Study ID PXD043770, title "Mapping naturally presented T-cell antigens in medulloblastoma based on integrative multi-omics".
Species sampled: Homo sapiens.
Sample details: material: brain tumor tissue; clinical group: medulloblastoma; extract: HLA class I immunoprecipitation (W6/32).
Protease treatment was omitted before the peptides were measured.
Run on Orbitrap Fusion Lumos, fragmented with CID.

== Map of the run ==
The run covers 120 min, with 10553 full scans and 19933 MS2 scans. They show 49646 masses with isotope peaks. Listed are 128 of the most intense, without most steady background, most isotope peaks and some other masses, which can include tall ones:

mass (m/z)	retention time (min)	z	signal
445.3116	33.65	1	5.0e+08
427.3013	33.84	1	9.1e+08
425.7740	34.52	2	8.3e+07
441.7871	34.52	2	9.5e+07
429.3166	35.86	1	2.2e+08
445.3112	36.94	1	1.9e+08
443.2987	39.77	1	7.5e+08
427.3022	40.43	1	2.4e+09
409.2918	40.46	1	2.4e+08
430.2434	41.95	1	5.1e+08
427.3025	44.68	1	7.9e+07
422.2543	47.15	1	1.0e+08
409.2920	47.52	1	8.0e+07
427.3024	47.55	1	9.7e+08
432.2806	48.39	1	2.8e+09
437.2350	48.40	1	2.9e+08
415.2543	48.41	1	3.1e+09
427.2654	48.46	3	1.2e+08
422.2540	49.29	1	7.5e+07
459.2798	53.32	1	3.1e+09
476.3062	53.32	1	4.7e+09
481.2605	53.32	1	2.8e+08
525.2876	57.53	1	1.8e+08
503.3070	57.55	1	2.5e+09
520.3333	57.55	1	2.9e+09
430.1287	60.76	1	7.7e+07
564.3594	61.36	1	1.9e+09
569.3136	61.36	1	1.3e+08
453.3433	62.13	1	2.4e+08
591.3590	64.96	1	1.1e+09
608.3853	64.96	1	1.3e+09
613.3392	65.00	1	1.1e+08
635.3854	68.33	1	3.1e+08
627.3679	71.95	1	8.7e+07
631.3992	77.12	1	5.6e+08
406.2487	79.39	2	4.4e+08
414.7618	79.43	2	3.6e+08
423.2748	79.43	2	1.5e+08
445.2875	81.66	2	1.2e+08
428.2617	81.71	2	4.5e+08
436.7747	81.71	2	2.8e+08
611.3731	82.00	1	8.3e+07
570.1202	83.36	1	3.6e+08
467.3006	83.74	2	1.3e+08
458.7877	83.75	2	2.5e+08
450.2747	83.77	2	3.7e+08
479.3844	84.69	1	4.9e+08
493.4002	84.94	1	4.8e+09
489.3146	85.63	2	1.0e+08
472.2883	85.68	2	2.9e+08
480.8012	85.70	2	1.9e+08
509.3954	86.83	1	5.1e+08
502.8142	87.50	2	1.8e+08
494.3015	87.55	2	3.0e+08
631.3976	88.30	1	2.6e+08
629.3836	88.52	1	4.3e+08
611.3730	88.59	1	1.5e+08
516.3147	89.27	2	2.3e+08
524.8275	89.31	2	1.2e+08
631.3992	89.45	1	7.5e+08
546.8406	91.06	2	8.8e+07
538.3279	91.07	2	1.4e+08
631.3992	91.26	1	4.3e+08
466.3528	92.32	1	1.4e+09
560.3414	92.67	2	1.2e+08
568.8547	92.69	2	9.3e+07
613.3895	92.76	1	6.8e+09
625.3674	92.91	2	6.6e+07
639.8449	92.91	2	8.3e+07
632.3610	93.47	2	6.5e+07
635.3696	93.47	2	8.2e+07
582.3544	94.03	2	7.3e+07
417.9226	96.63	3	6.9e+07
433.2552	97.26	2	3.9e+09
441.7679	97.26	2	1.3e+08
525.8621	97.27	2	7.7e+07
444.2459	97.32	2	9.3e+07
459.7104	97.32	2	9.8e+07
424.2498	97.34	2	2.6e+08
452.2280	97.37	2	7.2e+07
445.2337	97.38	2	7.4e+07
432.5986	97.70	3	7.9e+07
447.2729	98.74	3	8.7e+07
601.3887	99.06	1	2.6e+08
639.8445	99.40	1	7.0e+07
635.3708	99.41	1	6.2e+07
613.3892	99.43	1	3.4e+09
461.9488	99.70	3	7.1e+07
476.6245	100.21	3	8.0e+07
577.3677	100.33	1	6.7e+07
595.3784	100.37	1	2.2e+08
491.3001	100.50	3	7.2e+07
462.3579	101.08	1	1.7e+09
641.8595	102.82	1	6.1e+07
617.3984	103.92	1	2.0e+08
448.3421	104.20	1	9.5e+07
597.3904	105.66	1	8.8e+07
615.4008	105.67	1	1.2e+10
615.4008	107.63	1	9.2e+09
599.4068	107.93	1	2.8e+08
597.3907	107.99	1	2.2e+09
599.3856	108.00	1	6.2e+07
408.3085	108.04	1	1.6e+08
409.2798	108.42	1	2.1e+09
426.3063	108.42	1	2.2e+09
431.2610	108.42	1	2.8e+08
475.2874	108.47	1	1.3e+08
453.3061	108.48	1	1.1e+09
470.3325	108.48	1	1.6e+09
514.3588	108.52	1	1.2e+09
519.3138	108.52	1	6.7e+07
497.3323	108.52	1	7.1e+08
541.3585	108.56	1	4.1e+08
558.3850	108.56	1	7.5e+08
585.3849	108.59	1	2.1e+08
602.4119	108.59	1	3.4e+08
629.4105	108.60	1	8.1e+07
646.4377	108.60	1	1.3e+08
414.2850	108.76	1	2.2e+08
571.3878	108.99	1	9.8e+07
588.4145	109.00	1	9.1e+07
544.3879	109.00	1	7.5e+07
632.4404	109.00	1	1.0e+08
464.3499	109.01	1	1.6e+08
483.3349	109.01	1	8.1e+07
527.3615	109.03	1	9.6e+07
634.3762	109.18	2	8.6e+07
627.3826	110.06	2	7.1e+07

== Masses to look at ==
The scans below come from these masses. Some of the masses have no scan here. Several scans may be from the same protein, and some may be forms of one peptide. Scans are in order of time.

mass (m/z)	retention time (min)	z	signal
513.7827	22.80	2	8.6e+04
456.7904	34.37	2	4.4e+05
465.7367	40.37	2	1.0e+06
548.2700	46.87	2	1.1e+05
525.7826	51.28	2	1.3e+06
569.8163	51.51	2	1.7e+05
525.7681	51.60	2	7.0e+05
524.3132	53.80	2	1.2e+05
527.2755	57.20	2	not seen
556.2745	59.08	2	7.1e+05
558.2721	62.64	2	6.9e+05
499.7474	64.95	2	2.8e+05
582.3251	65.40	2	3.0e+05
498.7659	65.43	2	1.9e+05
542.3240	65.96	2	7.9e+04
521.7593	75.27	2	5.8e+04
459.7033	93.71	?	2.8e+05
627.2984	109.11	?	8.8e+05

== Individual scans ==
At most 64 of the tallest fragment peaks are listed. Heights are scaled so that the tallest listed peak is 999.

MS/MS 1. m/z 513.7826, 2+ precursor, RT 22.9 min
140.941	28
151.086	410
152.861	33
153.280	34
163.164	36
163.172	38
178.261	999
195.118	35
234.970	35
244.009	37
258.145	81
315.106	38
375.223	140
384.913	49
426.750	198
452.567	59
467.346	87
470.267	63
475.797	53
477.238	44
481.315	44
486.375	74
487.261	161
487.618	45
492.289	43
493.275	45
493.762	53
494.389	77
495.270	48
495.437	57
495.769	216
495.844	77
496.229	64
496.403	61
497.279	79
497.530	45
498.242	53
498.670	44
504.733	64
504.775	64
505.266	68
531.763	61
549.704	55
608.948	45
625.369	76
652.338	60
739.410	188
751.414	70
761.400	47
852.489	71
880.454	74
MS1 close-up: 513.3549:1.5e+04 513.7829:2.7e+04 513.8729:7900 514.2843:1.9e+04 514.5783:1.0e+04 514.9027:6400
Top hit: SSLNHIVEK
Assignment confidence: high, 99%
Protein: Integrator complex subunit 3 (INTS3, Q68E01)
Matched peaks:
| m/z | ion |
|---|---|
| 375.223 | y3 |
| 625.369 | y5 |
| 739.410 | y6 |
| 852.489 | y7 |
| 426.750 | y7^2+ |
| 470.267 | y8^2+ |
| 652.338 | b6 |
| 751.414 | b7 |
| 880.454 | b8 |
| 258.145 | y2-H2O |
| 504.775 | parent-H2O^2+ |
| 505.266 | parent-NH3^2+ |

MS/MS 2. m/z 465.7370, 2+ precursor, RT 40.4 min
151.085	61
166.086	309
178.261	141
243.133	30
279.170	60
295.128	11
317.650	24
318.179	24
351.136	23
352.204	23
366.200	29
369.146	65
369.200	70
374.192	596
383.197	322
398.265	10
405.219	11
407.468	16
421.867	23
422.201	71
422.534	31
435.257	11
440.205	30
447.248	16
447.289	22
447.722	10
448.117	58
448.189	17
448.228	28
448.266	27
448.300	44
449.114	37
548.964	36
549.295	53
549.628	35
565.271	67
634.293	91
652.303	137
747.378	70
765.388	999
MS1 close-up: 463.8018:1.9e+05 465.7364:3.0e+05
Top hit: HPTSAASIF
Assignment confidence: fairly high, 90%
Protein: Plexin domain-containing protein 2 (PLXDC2, Q6UX71)
Matched peaks:
| m/z | ion |
|---|---|
| 166.086 | y1 |
| 279.170 | y2 |
| 366.200 | y3 |
| 565.271 | b6 |
| 652.303 | b7 |
| 765.388 | b8 |
| 383.197 | b8^2+ |
| 634.293 | b7-H2O |
| 317.650 | b7-H2O^2+ |
| 747.378 | b8-H2O |
| 374.192 | b8-H2O^2+ |

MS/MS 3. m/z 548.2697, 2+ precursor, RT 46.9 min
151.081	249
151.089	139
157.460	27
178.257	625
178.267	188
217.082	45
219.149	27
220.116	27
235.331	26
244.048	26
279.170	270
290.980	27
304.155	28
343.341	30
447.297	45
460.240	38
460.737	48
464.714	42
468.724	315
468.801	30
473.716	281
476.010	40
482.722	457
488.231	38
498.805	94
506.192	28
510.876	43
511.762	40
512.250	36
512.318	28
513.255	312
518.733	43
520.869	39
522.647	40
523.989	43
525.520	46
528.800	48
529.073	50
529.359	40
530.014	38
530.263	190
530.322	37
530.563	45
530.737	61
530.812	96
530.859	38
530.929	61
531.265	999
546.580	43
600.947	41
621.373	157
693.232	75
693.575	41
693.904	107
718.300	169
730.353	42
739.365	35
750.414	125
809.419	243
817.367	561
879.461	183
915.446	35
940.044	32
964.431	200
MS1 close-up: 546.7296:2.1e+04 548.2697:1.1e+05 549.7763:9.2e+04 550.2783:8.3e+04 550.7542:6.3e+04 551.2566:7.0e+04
Top hit: TDEESRVFL
Assignment confidence: high, 99%
Protein: Bcl-2-associated transcription factor 1 (BCLAF1, Q9NYF8)
Matched peaks:
| m/z | ion |
|---|---|
| 279.170 | y2 |
| 621.373 | y5 |
| 750.414 | y6 |
| 879.461 | y7 |
| 217.082 | b2 |
| 718.300 | b6 |
| 817.367 | b7 |
| 964.431 | b8 |
| 482.722 | b8^2+ |
| 473.716 | b8-H2O^2+ |

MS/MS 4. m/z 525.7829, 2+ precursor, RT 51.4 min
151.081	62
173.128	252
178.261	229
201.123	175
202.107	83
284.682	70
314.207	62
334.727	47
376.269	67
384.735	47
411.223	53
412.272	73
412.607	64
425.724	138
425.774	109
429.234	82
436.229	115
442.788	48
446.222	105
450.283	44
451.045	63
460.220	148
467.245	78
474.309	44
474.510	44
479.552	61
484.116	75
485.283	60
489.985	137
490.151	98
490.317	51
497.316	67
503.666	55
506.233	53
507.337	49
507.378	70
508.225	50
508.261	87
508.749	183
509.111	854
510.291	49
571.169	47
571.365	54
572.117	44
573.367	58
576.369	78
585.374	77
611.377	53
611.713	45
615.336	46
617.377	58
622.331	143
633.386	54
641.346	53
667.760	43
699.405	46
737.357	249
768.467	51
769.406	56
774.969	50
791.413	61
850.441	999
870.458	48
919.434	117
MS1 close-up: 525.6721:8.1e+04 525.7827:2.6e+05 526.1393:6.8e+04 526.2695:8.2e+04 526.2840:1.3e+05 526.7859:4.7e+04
Top hit: TVLDVSFNR
Assignment confidence: high, 99%
Protein: Platelet glycoprotein Ib alpha chain (GP1BA, P07359)
Matched peaks:
| m/z | ion |
|---|---|
| 436.229 | y3 |
| 622.331 | y5 |
| 737.357 | y6 |
| 850.441 | y7 |
| 425.724 | y7^2+ |
| 201.123 | b2 |
| 314.207 | b3 |
| 429.234 | b4 |
| 615.336 | b6 |
| 506.233 | y4-NH3 |
| 411.223 | b4-H2O |
| 510.291 | b5-H2O |
| 173.128 | a2 |

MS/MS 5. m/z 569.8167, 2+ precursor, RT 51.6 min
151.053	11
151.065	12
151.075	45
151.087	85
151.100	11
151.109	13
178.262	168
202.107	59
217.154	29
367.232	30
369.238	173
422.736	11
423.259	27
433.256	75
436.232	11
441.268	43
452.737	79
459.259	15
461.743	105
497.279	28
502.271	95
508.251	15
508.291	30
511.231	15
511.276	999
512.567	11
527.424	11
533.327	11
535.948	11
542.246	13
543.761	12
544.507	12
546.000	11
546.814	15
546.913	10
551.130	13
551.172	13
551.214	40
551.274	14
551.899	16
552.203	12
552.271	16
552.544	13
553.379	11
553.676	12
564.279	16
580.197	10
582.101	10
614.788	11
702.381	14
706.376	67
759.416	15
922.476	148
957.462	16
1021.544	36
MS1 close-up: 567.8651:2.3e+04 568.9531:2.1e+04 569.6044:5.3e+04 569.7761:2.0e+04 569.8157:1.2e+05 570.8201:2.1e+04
Top hit: RYLPQTYVV
Assignment confidence: high, 98%
Protein: Integral membrane protein 2A (ITM2A, O43736)
Matched peaks:
| m/z | ion |
|---|---|
| 217.154 | y2 |
| 706.376 | y6 |
| 433.256 | b3 |
| 759.416 | b6 |
| 922.476 | b7 |
| 461.743 | b7^2+ |
| 1021.544 | b8 |
| 511.276 | b8^2+ |
| 452.737 | b7-H2O^2+ |
| 502.271 | b8-H2O^2+ |

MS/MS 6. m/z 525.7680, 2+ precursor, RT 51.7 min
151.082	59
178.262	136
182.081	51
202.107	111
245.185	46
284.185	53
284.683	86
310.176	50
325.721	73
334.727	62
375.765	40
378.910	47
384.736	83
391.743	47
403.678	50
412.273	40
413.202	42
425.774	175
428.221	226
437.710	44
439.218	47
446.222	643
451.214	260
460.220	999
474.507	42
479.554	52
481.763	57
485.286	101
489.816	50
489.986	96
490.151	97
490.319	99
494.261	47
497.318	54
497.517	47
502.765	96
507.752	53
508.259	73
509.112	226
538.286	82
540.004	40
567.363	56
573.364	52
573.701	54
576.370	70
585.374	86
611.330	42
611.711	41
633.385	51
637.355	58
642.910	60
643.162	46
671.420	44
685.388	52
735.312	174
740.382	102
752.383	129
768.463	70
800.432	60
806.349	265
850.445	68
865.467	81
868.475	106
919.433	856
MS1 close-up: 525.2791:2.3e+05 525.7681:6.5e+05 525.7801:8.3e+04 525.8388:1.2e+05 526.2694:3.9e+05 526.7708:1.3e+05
Top hit: SYSHIM[+15.9949]ALI
Assignment confidence: high, 99%
Protein: Farnesyl pyrophosphate synthase (FDPS, P14324)
Matched peaks:
| m/z | ion |
|---|---|
| 245.185 | y2 |
| 800.432 | y7 |
| 735.312 | b6 |
| 806.349 | b7 |
| 403.678 | b7^2+ |
| 919.433 | b8 |
| 460.220 | b8^2+ |
| 451.214 | b8-H2O^2+ |
Likely interfering peptide: SPIDVVEKY, 2+, precursor 525.28. Ions: y1 182.081, y2 310.176, b4 413.202, y3 439.218, y4 538.286, y5 637.355, b7 740.382, y6 752.383, y7 865.467, b8 868.475

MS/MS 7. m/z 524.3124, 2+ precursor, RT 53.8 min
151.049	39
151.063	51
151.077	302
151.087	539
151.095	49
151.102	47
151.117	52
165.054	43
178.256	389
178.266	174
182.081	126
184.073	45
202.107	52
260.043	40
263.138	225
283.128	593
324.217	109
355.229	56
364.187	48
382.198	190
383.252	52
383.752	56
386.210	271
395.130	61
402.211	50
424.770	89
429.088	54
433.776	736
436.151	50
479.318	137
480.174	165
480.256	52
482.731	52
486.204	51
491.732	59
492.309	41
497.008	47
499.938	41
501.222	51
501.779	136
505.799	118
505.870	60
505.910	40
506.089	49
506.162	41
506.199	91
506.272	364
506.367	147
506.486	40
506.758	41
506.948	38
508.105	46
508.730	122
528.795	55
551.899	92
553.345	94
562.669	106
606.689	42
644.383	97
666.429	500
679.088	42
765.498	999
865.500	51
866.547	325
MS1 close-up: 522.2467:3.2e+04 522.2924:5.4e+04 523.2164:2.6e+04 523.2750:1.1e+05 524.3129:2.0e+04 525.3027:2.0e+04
Top hit: RPSVLIVTY
Assignment confidence: high, 99%
Protein: Guanine nucleotide exchange factor subunit RIC1 (RIC1, Q4ADV7)
Matched peaks:
| m/z | ion |
|---|---|
| 182.081 | y1 |
| 283.128 | y2 |
| 382.198 | y3 |
| 553.345 | b5 |
| 666.429 | b6 |
| 765.498 | b7 |
| 383.252 | b7^2+ |
| 866.547 | b8 |
| 433.776 | b8^2+ |
| 364.187 | y3-H2O |
| 424.770 | b8-H2O^2+ |

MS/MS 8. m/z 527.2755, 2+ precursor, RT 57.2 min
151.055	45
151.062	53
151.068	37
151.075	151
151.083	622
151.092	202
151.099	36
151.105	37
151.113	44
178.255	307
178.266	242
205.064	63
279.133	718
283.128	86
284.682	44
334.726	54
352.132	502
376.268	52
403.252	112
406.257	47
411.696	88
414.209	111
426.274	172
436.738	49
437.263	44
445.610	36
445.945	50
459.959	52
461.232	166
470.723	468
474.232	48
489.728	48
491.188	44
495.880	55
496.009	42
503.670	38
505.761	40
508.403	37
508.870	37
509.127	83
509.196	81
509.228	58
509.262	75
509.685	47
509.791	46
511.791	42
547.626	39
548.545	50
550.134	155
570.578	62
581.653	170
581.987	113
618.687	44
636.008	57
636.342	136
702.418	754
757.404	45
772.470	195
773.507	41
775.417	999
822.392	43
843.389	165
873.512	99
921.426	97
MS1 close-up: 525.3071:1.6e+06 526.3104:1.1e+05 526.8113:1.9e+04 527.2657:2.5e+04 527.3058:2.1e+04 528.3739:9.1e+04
Top hit: M[+15.9949]GFPVKVPY
Assignment confidence: high, 99%
Protein: General transcription factor II-I (GTF2I, P78347)
Matched peaks:
| m/z | ion |
|---|---|
| 279.133 | y2 |
| 702.418 | y6 |
| 205.064 | b2 |
| 352.132 | b3 |
| 775.417 | b7 |
| 436.738 | b8^2+ |
| 757.404 | b7-H2O |

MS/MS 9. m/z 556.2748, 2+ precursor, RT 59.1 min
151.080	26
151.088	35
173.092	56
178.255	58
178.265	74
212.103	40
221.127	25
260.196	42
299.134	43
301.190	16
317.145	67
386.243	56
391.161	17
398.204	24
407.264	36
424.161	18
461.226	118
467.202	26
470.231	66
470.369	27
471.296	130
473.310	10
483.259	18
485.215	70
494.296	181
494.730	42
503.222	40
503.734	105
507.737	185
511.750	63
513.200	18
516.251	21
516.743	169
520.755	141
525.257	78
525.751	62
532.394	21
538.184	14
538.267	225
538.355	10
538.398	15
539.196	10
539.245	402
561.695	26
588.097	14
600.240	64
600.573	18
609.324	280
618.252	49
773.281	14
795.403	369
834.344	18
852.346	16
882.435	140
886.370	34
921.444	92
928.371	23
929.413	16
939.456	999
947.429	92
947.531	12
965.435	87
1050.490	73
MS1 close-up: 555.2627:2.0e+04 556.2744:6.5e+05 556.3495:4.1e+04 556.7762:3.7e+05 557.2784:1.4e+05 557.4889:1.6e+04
Top hit: ATGSWDSFLK
Assignment confidence: high, 99%
Protein: Guanine nucleotide-binding protein G(I)/G(S)/G(T) subunit beta-2 (GNB2, P62879) (or a close relative)
Matched peaks:
| m/z | ion |
|---|---|
| 260.196 | y2 |
| 407.264 | y3 |
| 494.296 | y4 |
| 609.324 | y5 |
| 795.403 | y6 |
| 398.204 | y6^2+ |
| 882.435 | y7 |
| 939.456 | y8 |
| 470.231 | y8^2+ |
| 520.755 | y9^2+ |
| 173.092 | b2 |
| 317.145 | b4 |
| 503.222 | b5 |
| 618.252 | b6 |
| 852.346 | b8 |
| 965.435 | b9 |
| 921.444 | y8-H2O |
| 461.226 | y8-H2O^2+ |
| 511.750 | y9-H2O^2+ |
| 212.103 | b3-H2O |
| 299.134 | b4-H2O |
| 485.215 | b5-H2O |
| 600.240 | b6-H2O |
| 834.344 | b8-H2O |
| 947.429 | b9-H2O |

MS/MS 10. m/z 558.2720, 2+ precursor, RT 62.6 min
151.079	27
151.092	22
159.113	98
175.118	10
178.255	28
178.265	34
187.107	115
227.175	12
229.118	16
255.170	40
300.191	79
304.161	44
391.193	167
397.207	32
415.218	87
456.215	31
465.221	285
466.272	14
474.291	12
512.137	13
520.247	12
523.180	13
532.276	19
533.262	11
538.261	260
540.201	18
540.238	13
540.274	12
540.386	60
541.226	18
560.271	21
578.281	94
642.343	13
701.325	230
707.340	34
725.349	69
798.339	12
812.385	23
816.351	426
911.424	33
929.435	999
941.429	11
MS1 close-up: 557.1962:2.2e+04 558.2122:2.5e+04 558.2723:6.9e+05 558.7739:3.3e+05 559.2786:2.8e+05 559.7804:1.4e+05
Top hit: SVLDYFSER
Assignment confidence: high, 99%
Protein: Mediator of RNA polymerase II transcription subunit 6 (MED6, O75586)
Matched peaks:
| m/z | ion |
|---|---|
| 175.118 | y1 |
| 304.161 | y2 |
| 391.193 | y3 |
| 538.261 | y4 |
| 701.325 | y5 |
| 816.351 | y6 |
| 929.435 | y7 |
| 465.221 | y7^2+ |
| 187.107 | b2 |
| 300.191 | b3 |
| 415.218 | b4 |
| 578.281 | b5 |
| 725.349 | b6 |
| 812.385 | b7 |
| 941.429 | b8 |
| 520.247 | y4-H2O |
| 798.339 | y6-H2O |
| 911.424 | y7-H2O |
| 456.215 | y7-H2O^2+ |
| 397.207 | b4-H2O |
| 560.271 | b5-H2O |
| 707.340 | b6-H2O |
| 159.113 | a2 |
| 229.118 | int(LD) |

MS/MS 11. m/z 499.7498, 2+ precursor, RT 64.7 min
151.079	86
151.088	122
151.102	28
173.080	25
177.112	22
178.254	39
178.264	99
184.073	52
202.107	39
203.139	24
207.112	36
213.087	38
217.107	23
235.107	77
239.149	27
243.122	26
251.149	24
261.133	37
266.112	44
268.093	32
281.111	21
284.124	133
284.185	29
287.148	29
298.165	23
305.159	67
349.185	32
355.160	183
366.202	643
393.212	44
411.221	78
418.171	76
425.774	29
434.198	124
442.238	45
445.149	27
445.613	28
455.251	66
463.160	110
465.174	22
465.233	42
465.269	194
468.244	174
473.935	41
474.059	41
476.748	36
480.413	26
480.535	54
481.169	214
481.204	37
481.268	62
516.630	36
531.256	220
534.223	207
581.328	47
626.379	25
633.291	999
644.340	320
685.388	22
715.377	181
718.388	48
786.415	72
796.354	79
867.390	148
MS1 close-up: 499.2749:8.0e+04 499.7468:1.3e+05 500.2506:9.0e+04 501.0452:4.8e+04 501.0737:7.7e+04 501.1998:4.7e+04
Top hit: DPAAIIHDF
Assignment confidence: high, 99%
Protein: Integral membrane protein 2A (ITM2A, O43736)
Matched peaks:
| m/z | ion |
|---|---|
| 281.111 | y2 |
| 418.171 | y3 |
| 531.256 | y4 |
| 644.340 | y5 |
| 715.377 | y6 |
| 786.415 | y7 |
| 442.238 | y8^2+ |
| 213.087 | b2 |
| 284.124 | b3 |
| 355.160 | b4 |
| 468.244 | b5 |
| 581.328 | b6 |
| 718.388 | b7 |
| 349.185 | y6-H2O^2+ |
| 266.112 | b3-H2O |
Likely interfering peptide: TAM[+15.9949]DVVYAL, 2+, precursor 499.75. Ions: y2 203.139, y3 366.202, y4 465.269, b5 534.223, b6 633.291, b7 796.354, b8 867.390

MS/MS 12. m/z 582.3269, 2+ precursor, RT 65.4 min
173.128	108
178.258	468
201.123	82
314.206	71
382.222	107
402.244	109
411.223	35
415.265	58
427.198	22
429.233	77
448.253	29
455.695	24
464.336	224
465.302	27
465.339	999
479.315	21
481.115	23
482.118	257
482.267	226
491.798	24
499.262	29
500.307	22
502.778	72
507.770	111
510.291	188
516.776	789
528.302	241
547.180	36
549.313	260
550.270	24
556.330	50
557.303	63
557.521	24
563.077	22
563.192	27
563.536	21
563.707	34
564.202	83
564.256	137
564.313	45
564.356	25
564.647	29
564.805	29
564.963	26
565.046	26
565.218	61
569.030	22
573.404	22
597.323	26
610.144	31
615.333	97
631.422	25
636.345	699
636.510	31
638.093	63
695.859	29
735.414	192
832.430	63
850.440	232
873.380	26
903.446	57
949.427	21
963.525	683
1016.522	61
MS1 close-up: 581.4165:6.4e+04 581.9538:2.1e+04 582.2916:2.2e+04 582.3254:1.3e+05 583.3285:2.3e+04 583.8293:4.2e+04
Against scan 4, this peptide measures about 113.09 Da heavier. Recurring here: that scan's b2, b3, b4 and b6. Shifted by that mass, divided by the ion's charge: that scan's y3 to 549.313 (y4 here), y5 to 735.414 (y6 here), y6 to 850.440 (y7 here), y7 to 963.525 (y8 here), y7^2+ to 482.267 (y8^2+ here).
Top hit: TVLDVSFNRL
Assignment confidence: high, 99%
Protein: Platelet glycoprotein Ib alpha chain (GP1BA, P07359)
Matched peaks:
| m/z | ion |
|---|---|
| 402.244 | y3 |
| 549.313 | y4 |
| 636.345 | y5 |
| 735.414 | y6 |
| 850.440 | y7 |
| 963.525 | y8 |
| 482.267 | y8^2+ |
| 201.123 | b2 |
| 314.206 | b3 |
| 429.233 | b4 |
| 528.302 | b5 |
| 615.333 | b6 |
| 516.776 | b9^2+ |
| 832.430 | y7-H2O |
| 411.223 | b4-H2O |
| 510.291 | b5-H2O |
| 597.323 | b6-H2O |
| 507.770 | b9-H2O^2+ |
| 173.128 | a2 |
| 500.307 | a5 |

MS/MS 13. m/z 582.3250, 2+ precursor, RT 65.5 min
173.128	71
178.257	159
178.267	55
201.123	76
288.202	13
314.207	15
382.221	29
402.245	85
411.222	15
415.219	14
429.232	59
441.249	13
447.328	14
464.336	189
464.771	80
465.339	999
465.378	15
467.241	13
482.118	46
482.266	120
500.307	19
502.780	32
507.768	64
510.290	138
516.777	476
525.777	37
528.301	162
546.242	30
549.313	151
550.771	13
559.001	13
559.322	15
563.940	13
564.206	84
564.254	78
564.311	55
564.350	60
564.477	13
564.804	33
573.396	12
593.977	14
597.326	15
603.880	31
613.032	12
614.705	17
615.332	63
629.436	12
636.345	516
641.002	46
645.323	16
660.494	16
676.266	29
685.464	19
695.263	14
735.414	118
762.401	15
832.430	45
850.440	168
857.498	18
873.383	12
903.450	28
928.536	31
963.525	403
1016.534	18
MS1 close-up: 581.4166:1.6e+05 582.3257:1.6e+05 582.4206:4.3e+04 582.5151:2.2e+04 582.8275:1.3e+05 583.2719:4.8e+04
Same precursor as scan 12 and at about the same time. Shared peaks include scan 12's b9^2+, y3, y4, y5, y6, y7, y8 and y8^2+.
Top hit: TVLDVSFNRL
Assignment confidence: high, 99%
Protein: Platelet glycoprotein Ib alpha chain (GP1BA, P07359)
Matched peaks:
| m/z | ion |
|---|---|
| 288.202 | y2 |
| 402.245 | y3 |
| 549.313 | y4 |
| 636.345 | y5 |
| 735.414 | y6 |
| 850.440 | y7 |
| 963.525 | y8 |
| 482.266 | y8^2+ |
| 201.123 | b2 |
| 314.207 | b3 |
| 429.232 | b4 |
| 528.301 | b5 |
| 615.332 | b6 |
| 762.401 | b7 |
| 516.777 | b9^2+ |
| 832.430 | y7-H2O |
| 411.222 | b4-H2O |
| 510.290 | b5-H2O |
| 597.326 | b6-H2O |
| 507.768 | b9-H2O^2+ |
| 173.128 | a2 |
| 500.307 | a5 |
| 415.219 | int(LDVS) |

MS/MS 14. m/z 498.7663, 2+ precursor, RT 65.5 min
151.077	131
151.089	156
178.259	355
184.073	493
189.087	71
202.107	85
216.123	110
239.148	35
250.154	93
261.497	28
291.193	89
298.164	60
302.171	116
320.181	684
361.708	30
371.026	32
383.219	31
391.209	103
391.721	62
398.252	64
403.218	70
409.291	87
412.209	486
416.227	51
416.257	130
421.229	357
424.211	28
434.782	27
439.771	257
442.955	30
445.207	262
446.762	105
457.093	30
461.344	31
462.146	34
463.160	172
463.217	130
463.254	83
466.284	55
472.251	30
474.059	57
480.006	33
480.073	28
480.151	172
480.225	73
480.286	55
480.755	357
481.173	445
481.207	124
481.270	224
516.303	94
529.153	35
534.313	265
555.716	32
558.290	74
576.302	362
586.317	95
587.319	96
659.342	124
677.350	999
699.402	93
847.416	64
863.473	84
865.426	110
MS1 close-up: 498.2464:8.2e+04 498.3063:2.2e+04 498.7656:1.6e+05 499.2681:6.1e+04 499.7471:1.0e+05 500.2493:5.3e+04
Top hit: EYAVLTSTI
Assignment confidence: high, 98%
Protein: Interferon regulatory factor 2 (IRF2, P14316)
Matched peaks:
| m/z | ion |
|---|---|
| 320.181 | y3 |
| 421.229 | y4 |
| 534.313 | y5 |
| 463.217 | b4 |
| 576.302 | b5 |
| 677.350 | b6 |
| 865.426 | b8 |
| 302.171 | y3-H2O |
| 403.218 | y4-H2O |
| 516.303 | y5-H2O |
| 445.207 | b4-H2O |
| 558.290 | b5-H2O |
| 659.342 | b6-H2O |
| 847.416 | b8-H2O |

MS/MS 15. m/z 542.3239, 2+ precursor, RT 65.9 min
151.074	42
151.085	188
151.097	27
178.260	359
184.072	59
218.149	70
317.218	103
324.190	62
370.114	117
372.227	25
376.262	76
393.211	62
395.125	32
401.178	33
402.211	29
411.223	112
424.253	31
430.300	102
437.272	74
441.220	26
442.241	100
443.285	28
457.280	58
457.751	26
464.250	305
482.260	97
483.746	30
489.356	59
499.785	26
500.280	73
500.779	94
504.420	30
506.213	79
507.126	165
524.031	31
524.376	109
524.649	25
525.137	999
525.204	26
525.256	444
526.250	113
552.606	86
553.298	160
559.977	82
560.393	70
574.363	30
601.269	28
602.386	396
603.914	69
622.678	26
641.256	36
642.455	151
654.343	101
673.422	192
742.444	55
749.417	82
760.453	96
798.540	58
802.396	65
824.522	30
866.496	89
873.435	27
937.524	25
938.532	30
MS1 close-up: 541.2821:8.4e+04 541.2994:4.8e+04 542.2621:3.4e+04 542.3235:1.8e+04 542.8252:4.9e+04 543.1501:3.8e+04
Top hit: [-17.0265]-QVLSAATIVAK
Assignment confidence: high, 99%
Protein: Talin-1 (TLN1, Q9Y490) (or a close relative)
Matched peaks:
| m/z | ion |
|---|---|
| 218.149 | y2 |
| 317.218 | y3 |
| 430.300 | y4 |
| 602.386 | y6 |
| 673.422 | y7 |
| 760.453 | y8 |
| 437.272 | y9^2+ |
| 324.190 | b3 |
| 411.223 | b4 |
| 482.260 | b5 |
| 553.298 | b6 |
| 654.343 | b7 |
| 866.496 | b9 |
| 937.524 | b10 |
| 742.444 | y8-H2O |
| 393.211 | b4-H2O |
| 464.250 | b5-H2O |
| 749.417 | b8-H2O |

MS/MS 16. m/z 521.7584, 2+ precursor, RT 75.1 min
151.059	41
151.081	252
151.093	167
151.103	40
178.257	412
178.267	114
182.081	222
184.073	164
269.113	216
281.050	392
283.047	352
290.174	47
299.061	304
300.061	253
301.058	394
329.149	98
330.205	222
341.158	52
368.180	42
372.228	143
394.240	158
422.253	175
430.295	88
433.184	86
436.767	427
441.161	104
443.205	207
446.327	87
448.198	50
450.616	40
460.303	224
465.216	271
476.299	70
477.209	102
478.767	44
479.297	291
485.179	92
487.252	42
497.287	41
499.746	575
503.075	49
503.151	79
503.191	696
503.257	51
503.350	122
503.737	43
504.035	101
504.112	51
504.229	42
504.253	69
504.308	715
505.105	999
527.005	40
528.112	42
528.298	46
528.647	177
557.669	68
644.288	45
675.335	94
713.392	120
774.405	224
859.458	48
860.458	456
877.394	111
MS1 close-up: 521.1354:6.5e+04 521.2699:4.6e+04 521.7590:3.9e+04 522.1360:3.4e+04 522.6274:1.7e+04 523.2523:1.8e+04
Top hit: EGVIEFVSY
Assignment confidence: fairly high, 90%
Protein: Serine/arginine-rich splicing factor 4 (SRSF4, Q08170)
Matched peaks:
| m/z | ion |
|---|---|
| 182.081 | y1 |
| 269.113 | y2 |
| 368.180 | y3 |
| 644.288 | y5 |
| 675.335 | b6 |
| 774.405 | b7 |

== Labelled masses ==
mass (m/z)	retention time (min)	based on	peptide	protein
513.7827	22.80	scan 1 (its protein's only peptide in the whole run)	SSLNHIVEK	INTS3 (rests on one peptide)
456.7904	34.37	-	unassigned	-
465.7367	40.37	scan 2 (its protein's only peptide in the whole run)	HPTSAASIF	PLXDC2 (rests on one peptide)
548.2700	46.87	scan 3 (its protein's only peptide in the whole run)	TDEESRVFL	BCLAF1 (rests on one peptide)
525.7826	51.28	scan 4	TVLDVSFNR	GP1BA
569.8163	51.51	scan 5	RYLPQTYVV	ITM2A
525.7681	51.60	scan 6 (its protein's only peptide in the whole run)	SYSHIM[+15.9949]ALI	FDPS (rests on one peptide)
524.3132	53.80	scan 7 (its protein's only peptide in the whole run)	RPSVLIVTY	RIC1 (rests on one peptide)
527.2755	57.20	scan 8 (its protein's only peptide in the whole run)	M[+15.9949]GFPVKVPY	GTF2I (rests on one peptide)
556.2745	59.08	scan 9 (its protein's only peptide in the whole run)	ATGSWDSFLK	GNB2 (or a close relative) (rests on one peptide)
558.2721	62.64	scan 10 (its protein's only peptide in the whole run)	SVLDYFSER	MED6 (rests on one peptide)
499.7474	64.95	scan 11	DPAAIIHDF	ITM2A
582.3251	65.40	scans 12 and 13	TVLDVSFNRL	GP1BA
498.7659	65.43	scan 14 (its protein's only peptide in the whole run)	EYAVLTSTI	IRF2 (rests on one peptide)
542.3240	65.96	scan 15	[-17.0265]-QVLSAATIVAK	TLN1 (or a close relative)
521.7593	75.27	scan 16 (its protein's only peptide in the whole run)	EGVIEFVSY	SRSF4 (rests on one peptide)
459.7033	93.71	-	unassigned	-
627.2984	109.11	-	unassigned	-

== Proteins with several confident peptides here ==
- Scans 4, 12 and 13: 2 peptides of Platelet glycoprotein Ib alpha chain (GP1BA, P07359). These scans cover residues 119-128 of its 652 residues.
- Scans 5 and 11: 2 peptides of Integral membrane protein 2A (ITM2A, O43736). These scans cover residues 137-145 and 187-195 of its 263 residues.